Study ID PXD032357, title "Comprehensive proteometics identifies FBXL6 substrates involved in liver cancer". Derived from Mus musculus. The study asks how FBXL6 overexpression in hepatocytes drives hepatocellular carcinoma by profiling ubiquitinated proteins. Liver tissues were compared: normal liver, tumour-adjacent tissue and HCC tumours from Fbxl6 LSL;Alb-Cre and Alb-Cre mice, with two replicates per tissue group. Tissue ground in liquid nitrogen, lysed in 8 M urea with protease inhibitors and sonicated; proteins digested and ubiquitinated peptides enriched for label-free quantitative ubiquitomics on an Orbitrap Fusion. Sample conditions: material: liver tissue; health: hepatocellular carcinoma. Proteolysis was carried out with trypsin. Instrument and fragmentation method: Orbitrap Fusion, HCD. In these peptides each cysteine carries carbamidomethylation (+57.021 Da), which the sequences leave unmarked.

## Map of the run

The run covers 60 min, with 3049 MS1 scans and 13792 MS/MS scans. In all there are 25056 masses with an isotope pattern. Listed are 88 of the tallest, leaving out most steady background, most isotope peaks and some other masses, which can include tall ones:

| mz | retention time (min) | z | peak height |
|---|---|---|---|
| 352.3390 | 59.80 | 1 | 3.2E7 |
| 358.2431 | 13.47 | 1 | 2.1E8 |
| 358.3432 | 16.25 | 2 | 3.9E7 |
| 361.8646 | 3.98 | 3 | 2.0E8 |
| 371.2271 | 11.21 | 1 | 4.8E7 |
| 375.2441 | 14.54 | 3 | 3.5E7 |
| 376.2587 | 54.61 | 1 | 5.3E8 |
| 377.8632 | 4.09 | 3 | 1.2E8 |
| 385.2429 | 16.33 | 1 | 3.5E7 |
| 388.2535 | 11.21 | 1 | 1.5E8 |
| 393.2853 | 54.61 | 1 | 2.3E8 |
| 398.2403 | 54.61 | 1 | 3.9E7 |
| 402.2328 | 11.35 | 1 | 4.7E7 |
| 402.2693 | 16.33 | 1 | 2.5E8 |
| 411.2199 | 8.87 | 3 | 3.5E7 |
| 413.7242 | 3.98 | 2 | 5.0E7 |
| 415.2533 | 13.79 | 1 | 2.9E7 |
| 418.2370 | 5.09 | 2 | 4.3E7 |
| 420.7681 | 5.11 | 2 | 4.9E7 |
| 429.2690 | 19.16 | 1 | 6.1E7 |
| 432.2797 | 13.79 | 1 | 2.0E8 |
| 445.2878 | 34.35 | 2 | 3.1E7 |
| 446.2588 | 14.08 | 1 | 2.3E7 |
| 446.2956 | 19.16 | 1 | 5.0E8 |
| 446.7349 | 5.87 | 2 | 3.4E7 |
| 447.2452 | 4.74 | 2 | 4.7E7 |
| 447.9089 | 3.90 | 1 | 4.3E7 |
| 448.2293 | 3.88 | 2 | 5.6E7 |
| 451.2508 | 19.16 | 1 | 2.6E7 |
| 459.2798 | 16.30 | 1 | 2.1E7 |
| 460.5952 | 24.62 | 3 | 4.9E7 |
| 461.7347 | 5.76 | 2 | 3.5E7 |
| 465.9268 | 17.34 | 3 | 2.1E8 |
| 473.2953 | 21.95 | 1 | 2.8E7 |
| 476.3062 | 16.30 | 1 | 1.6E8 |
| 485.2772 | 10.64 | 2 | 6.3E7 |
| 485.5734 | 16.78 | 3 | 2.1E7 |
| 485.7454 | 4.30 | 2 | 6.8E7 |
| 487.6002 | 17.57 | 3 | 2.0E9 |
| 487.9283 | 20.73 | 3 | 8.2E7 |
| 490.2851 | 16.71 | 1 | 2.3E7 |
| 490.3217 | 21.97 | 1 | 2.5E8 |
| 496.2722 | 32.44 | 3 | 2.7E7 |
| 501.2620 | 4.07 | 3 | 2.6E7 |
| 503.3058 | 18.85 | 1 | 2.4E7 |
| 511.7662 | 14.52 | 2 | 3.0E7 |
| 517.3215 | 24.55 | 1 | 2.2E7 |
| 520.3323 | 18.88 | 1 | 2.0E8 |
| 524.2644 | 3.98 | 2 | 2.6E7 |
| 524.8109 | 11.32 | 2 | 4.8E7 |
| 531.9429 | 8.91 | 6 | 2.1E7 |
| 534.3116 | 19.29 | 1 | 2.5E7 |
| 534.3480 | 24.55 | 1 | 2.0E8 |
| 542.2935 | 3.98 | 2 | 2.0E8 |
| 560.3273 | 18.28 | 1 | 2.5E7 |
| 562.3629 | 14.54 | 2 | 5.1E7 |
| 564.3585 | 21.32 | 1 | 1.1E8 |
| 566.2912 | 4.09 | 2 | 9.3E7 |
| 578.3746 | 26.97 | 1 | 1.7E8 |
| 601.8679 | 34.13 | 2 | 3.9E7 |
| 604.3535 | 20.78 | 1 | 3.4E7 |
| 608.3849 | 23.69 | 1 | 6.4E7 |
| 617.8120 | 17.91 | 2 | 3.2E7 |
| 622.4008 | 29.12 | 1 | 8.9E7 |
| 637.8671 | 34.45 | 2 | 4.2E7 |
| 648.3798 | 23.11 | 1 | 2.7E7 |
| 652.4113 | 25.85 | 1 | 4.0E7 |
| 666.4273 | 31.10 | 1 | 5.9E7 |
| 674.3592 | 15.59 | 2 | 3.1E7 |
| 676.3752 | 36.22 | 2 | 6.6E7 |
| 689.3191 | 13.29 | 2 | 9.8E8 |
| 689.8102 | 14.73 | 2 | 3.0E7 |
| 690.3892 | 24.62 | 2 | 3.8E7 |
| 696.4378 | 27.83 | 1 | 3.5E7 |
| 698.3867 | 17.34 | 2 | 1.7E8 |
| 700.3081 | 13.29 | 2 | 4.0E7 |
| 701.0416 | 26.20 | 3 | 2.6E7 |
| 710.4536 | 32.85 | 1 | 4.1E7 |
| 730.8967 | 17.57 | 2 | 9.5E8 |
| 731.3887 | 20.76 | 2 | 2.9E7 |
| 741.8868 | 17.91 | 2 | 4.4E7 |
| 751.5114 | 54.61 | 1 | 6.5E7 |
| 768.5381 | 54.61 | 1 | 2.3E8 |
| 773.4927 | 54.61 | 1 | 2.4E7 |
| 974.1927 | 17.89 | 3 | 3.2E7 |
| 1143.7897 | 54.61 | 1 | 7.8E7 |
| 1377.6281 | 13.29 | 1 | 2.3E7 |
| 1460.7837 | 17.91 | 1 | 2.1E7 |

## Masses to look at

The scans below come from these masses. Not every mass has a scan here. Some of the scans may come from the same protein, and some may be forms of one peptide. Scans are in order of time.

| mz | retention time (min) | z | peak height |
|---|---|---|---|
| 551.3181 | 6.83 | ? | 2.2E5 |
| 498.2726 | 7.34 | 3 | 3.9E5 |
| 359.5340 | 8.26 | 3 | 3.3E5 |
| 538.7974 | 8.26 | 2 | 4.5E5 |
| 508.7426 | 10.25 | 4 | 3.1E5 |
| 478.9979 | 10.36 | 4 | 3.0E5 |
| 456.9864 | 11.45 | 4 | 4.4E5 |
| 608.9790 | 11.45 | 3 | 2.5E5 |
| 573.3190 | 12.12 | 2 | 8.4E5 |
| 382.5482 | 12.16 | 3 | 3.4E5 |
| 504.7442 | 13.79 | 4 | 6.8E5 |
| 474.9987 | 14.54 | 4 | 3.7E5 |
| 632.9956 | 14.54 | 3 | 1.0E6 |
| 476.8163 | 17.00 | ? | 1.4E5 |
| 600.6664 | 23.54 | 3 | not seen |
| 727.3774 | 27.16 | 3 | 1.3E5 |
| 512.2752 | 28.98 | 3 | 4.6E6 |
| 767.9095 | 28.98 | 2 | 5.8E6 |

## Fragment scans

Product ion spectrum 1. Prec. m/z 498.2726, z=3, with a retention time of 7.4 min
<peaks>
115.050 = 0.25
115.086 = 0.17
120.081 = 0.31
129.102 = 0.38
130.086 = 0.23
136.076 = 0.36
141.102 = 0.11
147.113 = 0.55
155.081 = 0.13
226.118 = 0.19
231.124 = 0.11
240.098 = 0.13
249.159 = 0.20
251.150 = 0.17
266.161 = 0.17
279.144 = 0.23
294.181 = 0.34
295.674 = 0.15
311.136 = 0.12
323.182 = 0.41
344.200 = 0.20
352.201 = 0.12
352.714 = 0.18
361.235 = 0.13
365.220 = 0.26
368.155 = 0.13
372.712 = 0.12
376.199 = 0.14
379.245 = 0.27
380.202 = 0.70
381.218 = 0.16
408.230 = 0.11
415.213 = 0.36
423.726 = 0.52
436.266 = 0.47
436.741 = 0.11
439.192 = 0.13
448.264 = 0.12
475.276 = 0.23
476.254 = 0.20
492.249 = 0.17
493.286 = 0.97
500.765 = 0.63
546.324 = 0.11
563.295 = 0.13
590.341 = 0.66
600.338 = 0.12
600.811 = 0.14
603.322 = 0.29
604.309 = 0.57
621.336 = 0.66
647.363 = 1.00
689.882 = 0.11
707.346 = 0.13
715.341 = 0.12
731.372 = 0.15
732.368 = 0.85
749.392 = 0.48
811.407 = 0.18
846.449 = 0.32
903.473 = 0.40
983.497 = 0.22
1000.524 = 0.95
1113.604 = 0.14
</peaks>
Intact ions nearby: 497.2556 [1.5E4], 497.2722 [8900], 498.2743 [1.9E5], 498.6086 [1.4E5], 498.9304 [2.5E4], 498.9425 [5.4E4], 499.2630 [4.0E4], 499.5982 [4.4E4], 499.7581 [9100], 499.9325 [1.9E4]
Peaks accounted for: [(147.113, "y1 +K"), (294.181, "y2 +F"), (365.220, "y3 +A"), (621.336, "y5 +QQ"), (749.392, "y6 +Q"), (846.449, "y7 +P"), (423.726, "y7++"), (903.473, "y8 +G"), (1113.604, "y10 +LP"), (380.202, "b2 +K(gg)H"), (493.286, "b3 +L"), (590.341, "b4 +P"), (295.674, "b4++"), (647.363, "b5 +G"), (372.712, "b6++ +P"), (436.741, "b7++ +Q"), (1000.524, "b8 +Q"), (500.765, "b8++"), (129.102, "y1-H2O"), (130.086, "y1-NH3"), (604.309, "y5-NH3"), (732.368, "y6-NH3"), (415.213, "y7-NH3++"), (475.276, "b3-H2O"), (983.497, "b8-NH3"), (492.249, "b8-NH3++"), (155.081, "internal PG"), (226.118, "internal PQ"), (251.150, "internal HL"), (120.081, "imm. F")]
Suggested sequence: K(gg)HLPGPQQQAFK
Certainty: high, 99%
From: Cytochrome P450 2A4 (Cyp2a4, P15392) (or a close relative)

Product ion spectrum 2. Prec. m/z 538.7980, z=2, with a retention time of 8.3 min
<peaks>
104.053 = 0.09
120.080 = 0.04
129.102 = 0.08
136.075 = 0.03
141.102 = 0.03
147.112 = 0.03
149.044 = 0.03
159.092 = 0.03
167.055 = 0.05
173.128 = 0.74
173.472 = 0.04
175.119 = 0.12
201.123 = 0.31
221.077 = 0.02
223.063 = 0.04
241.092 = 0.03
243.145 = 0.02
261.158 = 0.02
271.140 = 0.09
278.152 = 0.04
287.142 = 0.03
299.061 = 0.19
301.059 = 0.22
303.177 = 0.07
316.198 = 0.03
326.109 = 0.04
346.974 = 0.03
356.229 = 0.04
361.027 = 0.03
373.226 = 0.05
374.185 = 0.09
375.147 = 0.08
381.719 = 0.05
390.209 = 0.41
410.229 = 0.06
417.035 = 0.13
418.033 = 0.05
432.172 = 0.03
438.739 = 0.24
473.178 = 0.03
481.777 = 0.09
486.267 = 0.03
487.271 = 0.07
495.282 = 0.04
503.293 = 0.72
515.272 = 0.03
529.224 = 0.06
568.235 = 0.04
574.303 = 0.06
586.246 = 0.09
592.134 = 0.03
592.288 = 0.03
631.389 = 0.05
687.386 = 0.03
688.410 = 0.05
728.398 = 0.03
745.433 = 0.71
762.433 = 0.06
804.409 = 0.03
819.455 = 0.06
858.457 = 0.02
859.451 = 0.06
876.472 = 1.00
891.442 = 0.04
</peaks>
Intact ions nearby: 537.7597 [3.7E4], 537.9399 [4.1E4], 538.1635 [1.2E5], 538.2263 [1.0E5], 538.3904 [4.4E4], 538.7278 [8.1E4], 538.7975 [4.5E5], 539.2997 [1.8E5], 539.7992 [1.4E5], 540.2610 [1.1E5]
Peaks accounted for: [(175.119, "y1 +R"), (303.177, "y2 +Q"), (390.209, "y3 +S"), (503.293, "y4 +I"), (745.433, "y5 +K(gg)"), (876.472, "y6 +M"), (438.739, "y6++"), (495.282, "y7++ +L"), (201.123, "b2 +SL"), (574.303, "b4 +MK(gg)"), (687.386, "b5 +I"), (486.267, "y4-NH3"), (243.145, "y4-H2O++"), (728.398, "y5-NH3"), (858.457, "y6-H2O"), (859.451, "y6-NH3"), (173.128, "a2"), (356.229, "internal K(gg)I"), (374.185, "internal MK(gg)"), (487.271, "internal LMK(gg)"), (104.053, "imm. M")]
Suggested sequence: SLMK(gg)ISQR
Certainty: high, 99%
From: Cytochrome P450 2A4 (Cyp2a4, P15392) (or a close relative)

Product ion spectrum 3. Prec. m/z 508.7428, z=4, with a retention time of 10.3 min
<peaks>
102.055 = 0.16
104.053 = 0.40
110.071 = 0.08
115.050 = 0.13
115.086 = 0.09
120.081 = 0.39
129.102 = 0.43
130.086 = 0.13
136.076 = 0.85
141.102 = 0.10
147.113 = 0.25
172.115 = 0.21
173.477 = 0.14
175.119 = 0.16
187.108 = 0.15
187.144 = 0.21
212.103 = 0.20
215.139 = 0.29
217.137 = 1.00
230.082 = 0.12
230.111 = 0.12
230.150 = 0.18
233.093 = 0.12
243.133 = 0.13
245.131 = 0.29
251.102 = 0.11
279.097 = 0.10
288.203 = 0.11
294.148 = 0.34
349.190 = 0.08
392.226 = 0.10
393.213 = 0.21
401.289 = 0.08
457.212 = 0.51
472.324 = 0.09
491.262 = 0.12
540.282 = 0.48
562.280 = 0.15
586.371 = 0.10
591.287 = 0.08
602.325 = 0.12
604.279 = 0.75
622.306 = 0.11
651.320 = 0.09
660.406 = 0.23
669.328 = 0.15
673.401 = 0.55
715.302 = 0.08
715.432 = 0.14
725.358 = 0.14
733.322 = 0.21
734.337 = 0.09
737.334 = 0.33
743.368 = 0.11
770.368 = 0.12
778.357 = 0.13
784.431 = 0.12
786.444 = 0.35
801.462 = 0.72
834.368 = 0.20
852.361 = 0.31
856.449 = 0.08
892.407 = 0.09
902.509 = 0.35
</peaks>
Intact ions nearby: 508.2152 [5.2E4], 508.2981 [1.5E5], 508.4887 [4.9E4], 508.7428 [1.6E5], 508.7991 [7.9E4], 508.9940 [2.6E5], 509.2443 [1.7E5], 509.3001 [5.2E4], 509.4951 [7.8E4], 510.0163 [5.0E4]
Peaks accounted for: [(147.113, "y1 +K"), (294.148, "y2 +M(ox)"), (457.212, "y3 +Y"), (604.279, "y4 +F"), (733.322, "y5 +E"), (834.368, "y6 +T"), (245.131, "b2 +ML"), (129.102, "y1-H2O"), (130.086, "y1-NH3"), (230.150, "y2-CH4SO"), (393.213, "y3-CH4SO"), (540.282, "y4-CH4SO"), (669.328, "y5-CH4SO"), (770.368, "y6-CH4SO"), (591.287, "b9-NH3++"), (217.137, "a2"), (102.055, "imm. E"), (104.053, "imm. M"), (120.081, "imm. F"), (136.076, "imm. Y")]
Suggested sequence: MLEEKK(gg)NPNTEFYM(ox)K
Certainty: low, 55%
Lower-ranked matches: MLEEK(gg)KNPNTEFYM(ox)K, low, 45%
From: Cytochrome P450 2A4 (Cyp2a4, P15392) (or a close relative)
Likely interfering peptide: ITQSNAILR, charge 2, m/z 508.30; its peaks: y1 175.119, b2 215.139, y2 288.203, y3 401.289, y4 472.324, y5 586.371, y6 673.401, y7 801.462, y8 902.509

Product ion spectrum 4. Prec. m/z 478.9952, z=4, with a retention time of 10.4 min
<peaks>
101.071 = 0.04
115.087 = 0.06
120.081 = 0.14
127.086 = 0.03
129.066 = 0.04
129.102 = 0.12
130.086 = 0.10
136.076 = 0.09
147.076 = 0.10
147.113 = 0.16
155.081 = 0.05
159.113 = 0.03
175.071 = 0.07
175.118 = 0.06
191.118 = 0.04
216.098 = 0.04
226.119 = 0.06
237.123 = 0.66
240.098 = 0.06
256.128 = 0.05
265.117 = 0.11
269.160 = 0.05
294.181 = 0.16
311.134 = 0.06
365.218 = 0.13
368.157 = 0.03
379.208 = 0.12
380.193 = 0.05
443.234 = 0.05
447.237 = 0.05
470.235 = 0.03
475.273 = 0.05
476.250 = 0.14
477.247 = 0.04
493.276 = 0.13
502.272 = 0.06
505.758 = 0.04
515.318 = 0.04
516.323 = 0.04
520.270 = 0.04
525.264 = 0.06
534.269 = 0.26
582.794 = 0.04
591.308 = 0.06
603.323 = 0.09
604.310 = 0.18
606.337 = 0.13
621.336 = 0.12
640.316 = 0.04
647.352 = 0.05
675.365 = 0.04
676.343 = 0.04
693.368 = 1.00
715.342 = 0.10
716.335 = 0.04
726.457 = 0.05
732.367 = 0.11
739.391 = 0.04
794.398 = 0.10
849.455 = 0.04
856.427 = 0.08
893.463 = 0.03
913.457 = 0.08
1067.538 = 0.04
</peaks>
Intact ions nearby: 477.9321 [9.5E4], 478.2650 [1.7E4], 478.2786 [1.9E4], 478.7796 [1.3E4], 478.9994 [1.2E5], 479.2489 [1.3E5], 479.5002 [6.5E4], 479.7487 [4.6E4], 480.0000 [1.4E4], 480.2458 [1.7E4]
Relative to scan 1, the neutral mass is about 420.16 Da heavier. The peaks in common include that scan's y1, y2, y3 and y5. Shifted by that mass, divided by the ion's charge: scan 1's b3 to 913.457 (b7 here), b4++ to 505.758 (b8++ here), b5 to 1067.538 (b9 here), b6++ to 582.794 (b10++ here).
Peaks accounted for: [(147.113, "y1 +K"), (294.181, "y2 +F"), (365.218, "y3 +A"), (493.276, "y4 +Q"), (621.336, "y5 +Q"), (175.071, "b2 +SS"), (913.457, "b7"), (505.758, "b8++ +P"), (1067.538, "b9 +G"), (534.269, "b9++"), (582.794, "b10++ +P"), (129.102, "y1-H2O"), (130.086, "y1-NH3"), (476.250, "y4-NH3"), (604.310, "y5-NH3"), (732.367, "y6-NH3"), (256.128, "b3-H2O"), (849.455, "b7-CH4SO"), (525.264, "b9-H2O++"), (147.076, "a2"), (380.193, "internal PGPQ"), (101.071, "imm. Q"), (120.081, "imm. F")]
Suggested sequence: SSVM(ox)K(gg)HLPGPQQQAFK
Certainty: medium, 80%
Lower-ranked matches: SSVMK(gg)HLP(ox)GPQQQAFK, very low, 5%
From: Cytochrome P450 2A4 (Cyp2a4, P15392) (or a close relative)

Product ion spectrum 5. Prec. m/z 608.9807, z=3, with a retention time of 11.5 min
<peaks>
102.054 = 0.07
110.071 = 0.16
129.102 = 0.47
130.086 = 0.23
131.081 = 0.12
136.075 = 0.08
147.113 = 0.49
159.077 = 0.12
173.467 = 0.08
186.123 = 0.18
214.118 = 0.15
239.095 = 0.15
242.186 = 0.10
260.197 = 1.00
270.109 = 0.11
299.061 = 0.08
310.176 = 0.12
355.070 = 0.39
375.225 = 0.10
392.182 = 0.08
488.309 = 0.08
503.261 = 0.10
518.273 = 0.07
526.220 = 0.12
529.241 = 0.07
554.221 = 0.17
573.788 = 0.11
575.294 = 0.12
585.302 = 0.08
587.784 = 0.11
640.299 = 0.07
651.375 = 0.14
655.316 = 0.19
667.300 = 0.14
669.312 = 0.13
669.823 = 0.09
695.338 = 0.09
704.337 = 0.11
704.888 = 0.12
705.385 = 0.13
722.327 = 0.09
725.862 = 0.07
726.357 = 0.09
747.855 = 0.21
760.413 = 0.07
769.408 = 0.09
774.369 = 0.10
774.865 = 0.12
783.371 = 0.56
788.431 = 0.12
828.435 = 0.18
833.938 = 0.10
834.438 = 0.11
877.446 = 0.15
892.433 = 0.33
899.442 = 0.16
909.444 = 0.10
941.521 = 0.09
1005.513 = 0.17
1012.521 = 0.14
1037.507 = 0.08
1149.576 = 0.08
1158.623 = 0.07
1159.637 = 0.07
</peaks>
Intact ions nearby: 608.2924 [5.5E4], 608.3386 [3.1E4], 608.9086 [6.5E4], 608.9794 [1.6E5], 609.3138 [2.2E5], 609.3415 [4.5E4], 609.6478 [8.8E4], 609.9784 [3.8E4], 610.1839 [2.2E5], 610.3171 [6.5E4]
Peaks accounted for: [(147.113, "y1 +K"), (260.197, "y2 +L"), (375.225, "y3 +D"), (488.309, "y4 +I"), (651.375, "y5 +Y"), (788.431, "y6 +H"), (1158.623, "y8 +K(gg)Q"), (704.888, "y10++ +HL"), (769.408, "y11++ +E"), (833.938, "y12++ +E"), (877.446, "y13++ +S"), (585.302, "y13+++"), (159.077, "b2 +AS"), (554.221, "b5 +EEH"), (667.300, "b6 +L"), (909.444, "b7 +K(gg)"), (1037.507, "b8 +Q"), (587.784, "b9++ +H"), (669.312, "b10++ +Y"), (725.862, "b11++ +I"), (783.371, "b12++ +D"), (129.102, "y1-H2O"), (130.086, "y1-NH3"), (242.186, "y2-H2O"), (760.413, "y11-H2O++"), (270.109, "b3-H2O"), (774.369, "b12-H2O++"), (774.865, "b12-NH3++"), (131.081, "a2"), (392.182, "internal YID"), (529.241, "internal HYID"), (102.054, "imm. E"), (110.071, "imm. H"), (136.075, "imm. Y"), (705.385, "y10++ isotope"), (726.357, "b11++ isotope"), (834.438, "y12++ isotope")]
Suggested sequence: ASEEHLK(gg)QHYIDLK
Certainty: high, 99%
From: Nucleoside diphosphate kinase (Nme1nme2, E9PZF0)

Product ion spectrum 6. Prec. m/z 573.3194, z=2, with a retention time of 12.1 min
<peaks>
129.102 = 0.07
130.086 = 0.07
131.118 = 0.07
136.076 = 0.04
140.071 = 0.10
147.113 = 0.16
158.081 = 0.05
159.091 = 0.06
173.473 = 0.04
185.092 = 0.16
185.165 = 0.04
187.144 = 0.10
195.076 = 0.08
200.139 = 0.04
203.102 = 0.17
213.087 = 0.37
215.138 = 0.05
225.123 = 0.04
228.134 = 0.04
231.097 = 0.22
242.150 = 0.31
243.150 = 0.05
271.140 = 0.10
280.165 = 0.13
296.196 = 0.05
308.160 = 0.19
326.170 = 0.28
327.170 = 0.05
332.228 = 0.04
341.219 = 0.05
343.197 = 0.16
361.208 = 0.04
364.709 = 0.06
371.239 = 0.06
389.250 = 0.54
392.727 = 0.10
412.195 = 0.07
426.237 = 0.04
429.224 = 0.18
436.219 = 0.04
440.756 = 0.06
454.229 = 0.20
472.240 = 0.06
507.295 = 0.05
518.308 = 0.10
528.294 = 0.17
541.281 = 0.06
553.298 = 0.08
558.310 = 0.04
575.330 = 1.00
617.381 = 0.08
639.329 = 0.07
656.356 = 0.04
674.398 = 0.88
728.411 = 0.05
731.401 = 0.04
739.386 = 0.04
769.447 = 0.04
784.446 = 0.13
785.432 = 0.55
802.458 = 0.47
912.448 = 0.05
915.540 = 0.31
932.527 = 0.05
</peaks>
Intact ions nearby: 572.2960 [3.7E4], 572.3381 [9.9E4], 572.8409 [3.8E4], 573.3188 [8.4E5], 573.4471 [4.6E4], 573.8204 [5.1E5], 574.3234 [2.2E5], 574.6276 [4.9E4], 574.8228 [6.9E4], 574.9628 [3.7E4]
Peaks accounted for: [(147.113, "y1 +K"), (389.250, "y2 +K(gg)"), (575.330, "y3 +W"), (674.398, "y4 +V"), (802.458, "y5 +Q"), (915.540, "y6 +L"), (231.097, "b2 +ET"), (472.240, "b4 +LQ"), (129.102, "y1-H2O"), (130.086, "y1-NH3"), (371.239, "y2-H2O"), (785.432, "y5-NH3"), (213.087, "b2-H2O"), (326.170, "b3-H2O"), (454.229, "b4-H2O"), (553.298, "b5-H2O"), (203.102, "a2"), (187.144, "internal TL-CO"), (200.139, "internal QV-CO"), (215.138, "internal TL"), (228.134, "internal QV"), (242.150, "internal LQ"), (341.219, "internal LQV"), (343.197, "internal TLQ"), (429.224, "internal WK(gg)"), (528.294, "internal VWK(gg)"), (656.356, "internal QVWK(gg)"), (159.091, "imm. W")]
Suggested sequence: ETLQVWK(gg)K
Certainty: high, 99%
From: N-acylglucosamine 2-epimerase (Renbp, P82343)

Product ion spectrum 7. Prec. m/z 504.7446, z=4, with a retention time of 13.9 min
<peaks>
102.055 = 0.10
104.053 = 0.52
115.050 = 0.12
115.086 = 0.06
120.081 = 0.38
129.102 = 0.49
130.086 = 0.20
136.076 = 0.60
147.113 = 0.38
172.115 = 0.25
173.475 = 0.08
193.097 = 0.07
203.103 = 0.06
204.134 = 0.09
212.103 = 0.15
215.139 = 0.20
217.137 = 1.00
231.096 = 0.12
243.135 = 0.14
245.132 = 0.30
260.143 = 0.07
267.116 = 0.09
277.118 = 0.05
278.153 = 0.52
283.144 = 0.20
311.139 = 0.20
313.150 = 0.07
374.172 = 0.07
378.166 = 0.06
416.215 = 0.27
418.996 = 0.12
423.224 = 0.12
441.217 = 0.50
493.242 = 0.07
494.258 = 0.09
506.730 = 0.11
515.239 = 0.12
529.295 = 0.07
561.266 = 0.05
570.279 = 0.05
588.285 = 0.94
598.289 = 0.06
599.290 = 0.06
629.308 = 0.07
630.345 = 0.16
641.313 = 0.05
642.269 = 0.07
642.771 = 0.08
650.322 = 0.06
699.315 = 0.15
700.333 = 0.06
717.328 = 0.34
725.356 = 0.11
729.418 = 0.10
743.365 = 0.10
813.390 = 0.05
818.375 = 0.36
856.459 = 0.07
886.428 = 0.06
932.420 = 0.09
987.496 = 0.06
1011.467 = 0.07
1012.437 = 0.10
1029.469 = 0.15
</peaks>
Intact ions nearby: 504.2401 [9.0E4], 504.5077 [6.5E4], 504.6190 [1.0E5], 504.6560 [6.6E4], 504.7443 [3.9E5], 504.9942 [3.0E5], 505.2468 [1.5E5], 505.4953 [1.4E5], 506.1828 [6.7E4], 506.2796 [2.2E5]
Peaks accounted for: [(147.113, "y1 +K"), (278.153, "y2 +M"), (441.217, "y3 +Y"), (588.285, "y4 +F"), (717.328, "y5 +E"), (818.375, "y6 +T"), (932.420, "y7 +N"), (1029.469, "y8 +P"), (515.239, "y8++"), (886.428, "y13++"), (245.132, "b2 +ML"), (374.172, "b3 +E"), (987.496, "b7"), (650.322, "b10++ +PNT"), (129.102, "y1-H2O"), (130.086, "y1-NH3"), (260.143, "y2-H2O"), (570.279, "y4-H2O"), (699.315, "y5-H2O"), (1011.467, "y8-H2O"), (1012.437, "y8-NH3"), (506.730, "y8-NH3++"), (813.390, "y12-NH3++"), (641.313, "b10-H2O++"), (217.137, "a2"), (203.103, "internal TE-CO"), (212.103, "internal NP"), (215.139, "internal LE-CO"), (231.096, "internal TE"), (243.135, "internal LE"), (277.118, "internal EF"), (283.144, "internal FY-CO"), (311.139, "internal FY"), (313.150, "internal PNT"), (378.166, "internal TEF"), (102.055, "imm. E"), (104.053, "imm. M"), (120.081, "imm. F"), (136.076, "imm. Y")]
Suggested sequence: MLEEK(gg)KNPNTEFYMK
Certainty: low, 50%
Lower-ranked matches: MLEEKK(gg)NPNTEFYMK, low, 50%
From: Cytochrome P450 2A4 (Cyp2a4, P15392) (or a close relative)

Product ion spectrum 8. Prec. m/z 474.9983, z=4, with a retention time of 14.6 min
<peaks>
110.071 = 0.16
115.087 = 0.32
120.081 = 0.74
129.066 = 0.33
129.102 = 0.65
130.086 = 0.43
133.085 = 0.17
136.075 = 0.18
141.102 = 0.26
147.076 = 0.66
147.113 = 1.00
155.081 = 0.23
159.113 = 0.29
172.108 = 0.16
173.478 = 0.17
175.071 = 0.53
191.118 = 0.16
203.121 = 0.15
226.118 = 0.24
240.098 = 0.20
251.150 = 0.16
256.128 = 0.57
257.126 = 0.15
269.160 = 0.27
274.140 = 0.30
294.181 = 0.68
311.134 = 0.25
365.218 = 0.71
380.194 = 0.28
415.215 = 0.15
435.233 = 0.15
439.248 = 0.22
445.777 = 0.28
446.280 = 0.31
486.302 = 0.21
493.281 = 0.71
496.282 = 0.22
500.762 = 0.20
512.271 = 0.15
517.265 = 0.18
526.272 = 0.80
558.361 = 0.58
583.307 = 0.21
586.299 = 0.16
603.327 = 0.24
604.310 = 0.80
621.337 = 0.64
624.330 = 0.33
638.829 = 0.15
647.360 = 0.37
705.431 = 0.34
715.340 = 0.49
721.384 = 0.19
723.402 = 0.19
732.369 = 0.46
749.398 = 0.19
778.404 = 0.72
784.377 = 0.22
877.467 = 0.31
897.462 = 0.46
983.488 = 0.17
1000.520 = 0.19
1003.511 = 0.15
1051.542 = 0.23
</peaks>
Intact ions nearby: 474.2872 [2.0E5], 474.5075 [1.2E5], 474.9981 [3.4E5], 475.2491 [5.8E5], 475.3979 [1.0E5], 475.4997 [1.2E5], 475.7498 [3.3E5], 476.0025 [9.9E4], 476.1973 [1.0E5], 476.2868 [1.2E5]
Relative to scan 1, the neutral mass is about 404.17 Da heavier. Recurring here: scan 1's y1, y2, y3, y5 and y6. Shifted by that mass, divided by the ion's charge: scan 1's b2 to 784.377 (b6 here), b3 to 897.462 (b7 here), b5 to 1051.542 (b9 here), b7++ to 638.829 (b11++ here).
Peaks accounted for: [(147.113, "y1 +K"), (294.181, "y2 +F"), (365.218, "y3 +A"), (493.281, "y4 +Q"), (621.337, "y5 +Q"), (749.398, "y6 +Q"), (1000.520, "y9 +PGP"), (500.762, "y9++"), (175.071, "b2 +SS"), (274.140, "b3 +V"), (784.377, "b6 +MK(gg)H"), (897.462, "b7 +L"), (1051.542, "b9 +PG"), (526.272, "b9++"), (638.829, "b11++ +PQ"), (129.102, "y1-H2O"), (130.086, "y1-NH3"), (604.310, "y5-NH3"), (732.369, "y6-NH3"), (415.215, "y7-NH3++"), (983.488, "y9-NH3"), (256.128, "b3-H2O"), (517.265, "b9-H2O++"), (147.076, "a2"), (155.081, "internal PG"), (226.118, "internal PQ"), (251.150, "internal HL"), (257.126, "internal QQ"), (380.194, "internal PGPQ"), (624.330, "internal MK(gg)HL"), (110.071, "imm. H"), (120.081, "imm. F")]
Suggested sequence: SSVMK(gg)HLPGPQQQAFK
Certainty: high, 99%
From: Cytochrome P450 2A4 (Cyp2a4, P15392) (or a close relative)

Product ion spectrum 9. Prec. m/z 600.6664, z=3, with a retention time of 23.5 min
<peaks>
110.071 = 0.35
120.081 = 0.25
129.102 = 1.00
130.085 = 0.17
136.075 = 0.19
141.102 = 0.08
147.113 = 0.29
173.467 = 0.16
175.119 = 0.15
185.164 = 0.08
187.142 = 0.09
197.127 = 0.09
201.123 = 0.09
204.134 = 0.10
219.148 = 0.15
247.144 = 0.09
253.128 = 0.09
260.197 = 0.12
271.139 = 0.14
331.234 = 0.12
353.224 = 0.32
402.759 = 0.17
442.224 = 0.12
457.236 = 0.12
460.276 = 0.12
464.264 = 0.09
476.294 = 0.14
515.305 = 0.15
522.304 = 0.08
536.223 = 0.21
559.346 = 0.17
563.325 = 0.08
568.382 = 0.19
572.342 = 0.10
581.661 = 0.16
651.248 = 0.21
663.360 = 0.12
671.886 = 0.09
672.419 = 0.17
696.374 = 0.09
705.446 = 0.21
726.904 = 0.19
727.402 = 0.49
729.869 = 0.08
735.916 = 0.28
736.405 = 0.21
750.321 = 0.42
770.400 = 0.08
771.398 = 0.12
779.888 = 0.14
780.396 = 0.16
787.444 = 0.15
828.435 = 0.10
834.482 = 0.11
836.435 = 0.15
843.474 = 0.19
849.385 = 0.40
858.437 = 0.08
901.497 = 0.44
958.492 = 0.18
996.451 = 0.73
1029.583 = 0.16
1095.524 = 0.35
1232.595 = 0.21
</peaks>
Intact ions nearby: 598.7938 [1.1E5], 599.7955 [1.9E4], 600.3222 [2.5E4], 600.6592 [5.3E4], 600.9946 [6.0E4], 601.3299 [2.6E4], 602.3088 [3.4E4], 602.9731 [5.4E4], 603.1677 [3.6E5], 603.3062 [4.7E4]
Peaks accounted for: [(147.113, "y1 +K"), (260.197, "y2 +L"), (331.234, "y3 +A"), (460.276, "y4 +E"), (559.346, "y5 +V"), (901.497, "y8 +NDL"), (1029.583, "y9 +K"), (515.305, "y9++"), (671.886, "y12++ +EAL"), (735.916, "y13++ +Q"), (771.398, "b6"), (129.102, "y1-H2O"), (130.085, "y1-NH3"), (563.325, "y10-NH3++"), (726.904, "y13-H2O++"), (727.402, "y13-NH3++")]
Suggested sequence: SK(gg)QEALKNDLVEALK
Certainty: high, 99%
From: Isoform 2 of F-actin-capping protein subunit beta (Capzb, P47757-2) (or a close relative)

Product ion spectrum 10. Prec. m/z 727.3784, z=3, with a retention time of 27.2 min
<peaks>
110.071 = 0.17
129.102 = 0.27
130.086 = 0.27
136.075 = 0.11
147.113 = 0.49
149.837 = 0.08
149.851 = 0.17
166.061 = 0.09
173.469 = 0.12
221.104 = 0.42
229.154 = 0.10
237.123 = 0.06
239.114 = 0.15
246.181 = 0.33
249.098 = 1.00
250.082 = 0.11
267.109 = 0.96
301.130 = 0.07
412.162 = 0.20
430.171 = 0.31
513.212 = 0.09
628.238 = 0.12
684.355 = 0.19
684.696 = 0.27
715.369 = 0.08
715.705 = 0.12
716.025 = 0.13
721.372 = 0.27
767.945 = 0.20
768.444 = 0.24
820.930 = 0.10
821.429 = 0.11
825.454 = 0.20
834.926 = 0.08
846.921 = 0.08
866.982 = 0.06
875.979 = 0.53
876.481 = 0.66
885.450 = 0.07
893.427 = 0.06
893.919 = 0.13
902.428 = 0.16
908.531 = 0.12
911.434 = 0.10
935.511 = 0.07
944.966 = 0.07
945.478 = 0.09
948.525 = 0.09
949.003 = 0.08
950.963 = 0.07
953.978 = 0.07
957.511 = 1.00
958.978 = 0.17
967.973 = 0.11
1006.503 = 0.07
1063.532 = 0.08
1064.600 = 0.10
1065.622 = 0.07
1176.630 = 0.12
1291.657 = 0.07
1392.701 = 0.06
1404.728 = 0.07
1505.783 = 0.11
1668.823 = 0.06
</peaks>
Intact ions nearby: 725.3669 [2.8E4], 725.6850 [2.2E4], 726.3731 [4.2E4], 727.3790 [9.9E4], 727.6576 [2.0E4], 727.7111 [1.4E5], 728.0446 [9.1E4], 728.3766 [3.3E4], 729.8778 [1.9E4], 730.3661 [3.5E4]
Peaks accounted for: [(147.113, "y1 +K"), (246.181, "y2 +V"), (908.531, "y8"), (767.945, "y12++"), (825.454, "y13++ +D"), (875.979, "y14++ +T"), (957.511, "y15++ +Y"), (267.109, "b2 +EH"), (430.171, "b3 +Y"), (911.434, "b14++"), (967.973, "b15++ +L"), (129.102, "y1-H2O"), (130.086, "y1-NH3"), (229.154, "y2-NH3"), (949.003, "y15-NH3++"), (249.098, "b2-H2O"), (412.162, "b3-H2O"), (513.212, "b4-H2O"), (628.238, "b5-H2O"), (902.428, "b14-H2O++"), (239.114, "a2"), (721.372, "p-H2O+++"), (301.130, "internal HY"), (110.071, "imm. H"), (136.075, "imm. Y"), (768.444, "y12++ isotope"), (876.481, "y14++ isotope")]
Suggested sequence: EHYTDLK(gg)DRPFFTGLVK
Certainty: high, 99%
From: Nucleoside diphosphate kinase (Nme1nme2, E9PZF0)

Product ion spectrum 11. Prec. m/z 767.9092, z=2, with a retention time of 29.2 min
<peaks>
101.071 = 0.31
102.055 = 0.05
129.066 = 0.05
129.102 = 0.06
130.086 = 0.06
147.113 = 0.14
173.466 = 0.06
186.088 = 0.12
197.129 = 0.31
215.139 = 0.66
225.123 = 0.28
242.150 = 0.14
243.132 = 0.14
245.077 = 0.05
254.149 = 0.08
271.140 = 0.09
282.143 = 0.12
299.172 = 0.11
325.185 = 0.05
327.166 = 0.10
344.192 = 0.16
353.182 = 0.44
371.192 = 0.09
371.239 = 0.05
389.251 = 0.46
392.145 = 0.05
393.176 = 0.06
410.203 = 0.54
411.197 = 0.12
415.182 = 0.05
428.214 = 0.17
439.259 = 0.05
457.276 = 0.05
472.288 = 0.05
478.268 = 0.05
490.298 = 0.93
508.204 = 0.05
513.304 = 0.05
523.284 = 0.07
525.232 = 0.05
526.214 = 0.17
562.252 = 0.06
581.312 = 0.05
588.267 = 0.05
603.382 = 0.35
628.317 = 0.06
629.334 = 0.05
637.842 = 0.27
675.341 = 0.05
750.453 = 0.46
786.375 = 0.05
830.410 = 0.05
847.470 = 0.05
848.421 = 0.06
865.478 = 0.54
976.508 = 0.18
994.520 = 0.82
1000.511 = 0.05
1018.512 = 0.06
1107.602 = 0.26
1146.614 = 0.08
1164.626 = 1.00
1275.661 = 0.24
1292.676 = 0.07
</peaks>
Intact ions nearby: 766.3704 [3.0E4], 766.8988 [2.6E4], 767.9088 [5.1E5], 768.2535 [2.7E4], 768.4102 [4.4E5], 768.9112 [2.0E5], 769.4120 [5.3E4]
Peaks accounted for: [(147.113, "y1 +K"), (389.251, "y2 +K(gg)"), (490.298, "y3 +T"), (603.382, "y4 +I"), (750.453, "y5 +F"), (865.478, "y6 +D"), (994.520, "y7 +E"), (1107.602, "y8 +L"), (1164.626, "y9 +G"), (1292.676, "y10 +Q"), (243.132, "b2 +EL"), (371.192, "b3 +Q"), (428.214, "b4 +G"), (129.102, "y1-H2O"), (130.086, "y1-NH3"), (371.239, "y2-H2O"), (472.288, "y3-H2O"), (847.470, "y6-H2O"), (976.508, "y7-H2O"), (1146.614, "y9-H2O"), (1275.661, "y10-NH3"), (637.842, "y10-H2O++"), (225.123, "b2-H2O"), (353.182, "b3-H2O"), (410.203, "b4-H2O"), (523.284, "b5-H2O"), (102.055, "a1"), (215.139, "a2"), (186.088, "internal QG"), (242.150, "internal LQ"), (245.077, "internal ED"), (299.172, "internal LQG"), (344.192, "internal TK(gg)"), (392.145, "internal EDF"), (415.182, "internal GLED"), (457.276, "internal ITK(gg)"), (101.071, "imm. Q")]
Suggested sequence: ELQGLEDFITK(gg)K
Certainty: high, 99%
From: Cytochrome P450 2A4 (Cyp2a4, P15392) (or a close relative)

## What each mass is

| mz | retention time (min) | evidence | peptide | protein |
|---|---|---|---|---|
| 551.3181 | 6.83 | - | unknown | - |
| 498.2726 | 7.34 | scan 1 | K(gg)HLPGPQQQAFK | Cyp2a4 (or a close relative) |
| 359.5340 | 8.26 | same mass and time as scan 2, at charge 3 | SLMK(gg)ISQR | Cyp2a4 (or a close relative) |
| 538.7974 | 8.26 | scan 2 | SLMK(gg)ISQR | Cyp2a4 (or a close relative) |
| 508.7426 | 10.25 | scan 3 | MLEEKK(gg)NPNTEFYM(ox)K (site uncertain) | Cyp2a4 (or a close relative) |
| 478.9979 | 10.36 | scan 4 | SSVM(ox)K(gg)HLPGPQQQAFK (site uncertain) | Cyp2a4 (or a close relative) |
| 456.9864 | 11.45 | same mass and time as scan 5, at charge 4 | ASEEHLK(gg)QHYIDLK | Nme1nme2 |
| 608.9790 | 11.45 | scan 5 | ASEEHLK(gg)QHYIDLK | Nme1nme2 |
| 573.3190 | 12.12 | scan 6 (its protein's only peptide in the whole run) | ETLQVWK(gg)K | Renbp (rests on one peptide) |
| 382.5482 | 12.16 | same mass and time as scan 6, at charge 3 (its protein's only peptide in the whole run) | ETLQVWK(gg)K | Renbp (rests on one peptide) |
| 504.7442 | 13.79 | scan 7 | MLEEK(gg)KNPNTEFYMK (site uncertain) | Cyp2a4 (or a close relative) |
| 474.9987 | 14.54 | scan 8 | SSVMK(gg)HLPGPQQQAFK | Cyp2a4 (or a close relative) |
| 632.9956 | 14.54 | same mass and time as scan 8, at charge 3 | SSVMK(gg)HLPGPQQQAFK | Cyp2a4 (or a close relative) |
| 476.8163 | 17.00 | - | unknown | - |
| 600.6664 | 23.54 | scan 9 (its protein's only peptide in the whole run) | SK(gg)QEALKNDLVEALK | Capzb (or a close relative) (rests on one peptide) |
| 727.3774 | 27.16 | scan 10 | EHYTDLK(gg)DRPFFTGLVK | Nme1nme2 |
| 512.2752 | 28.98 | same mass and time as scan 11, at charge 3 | ELQGLEDFITK(gg)K | Cyp2a4 (or a close relative) |
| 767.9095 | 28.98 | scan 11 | ELQGLEDFITK(gg)K | Cyp2a4 (or a close relative) |

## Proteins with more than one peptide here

- Scans 1, 2, 3, 4, 7, 8 and 11: 5 peptides of Cytochrome P450 2A4 (Cyp2a4, P15392). These scans cover residues 57-64, 224-251 and 275-289 of its 494 residues. Each could also come from a close relative.
- Scans 5 and 10: 2 peptides of Nucleoside diphosphate kinase (Nme1nme2, E9PZF0). These scans cover residues 50-66 and 158-171 of its 267 residues.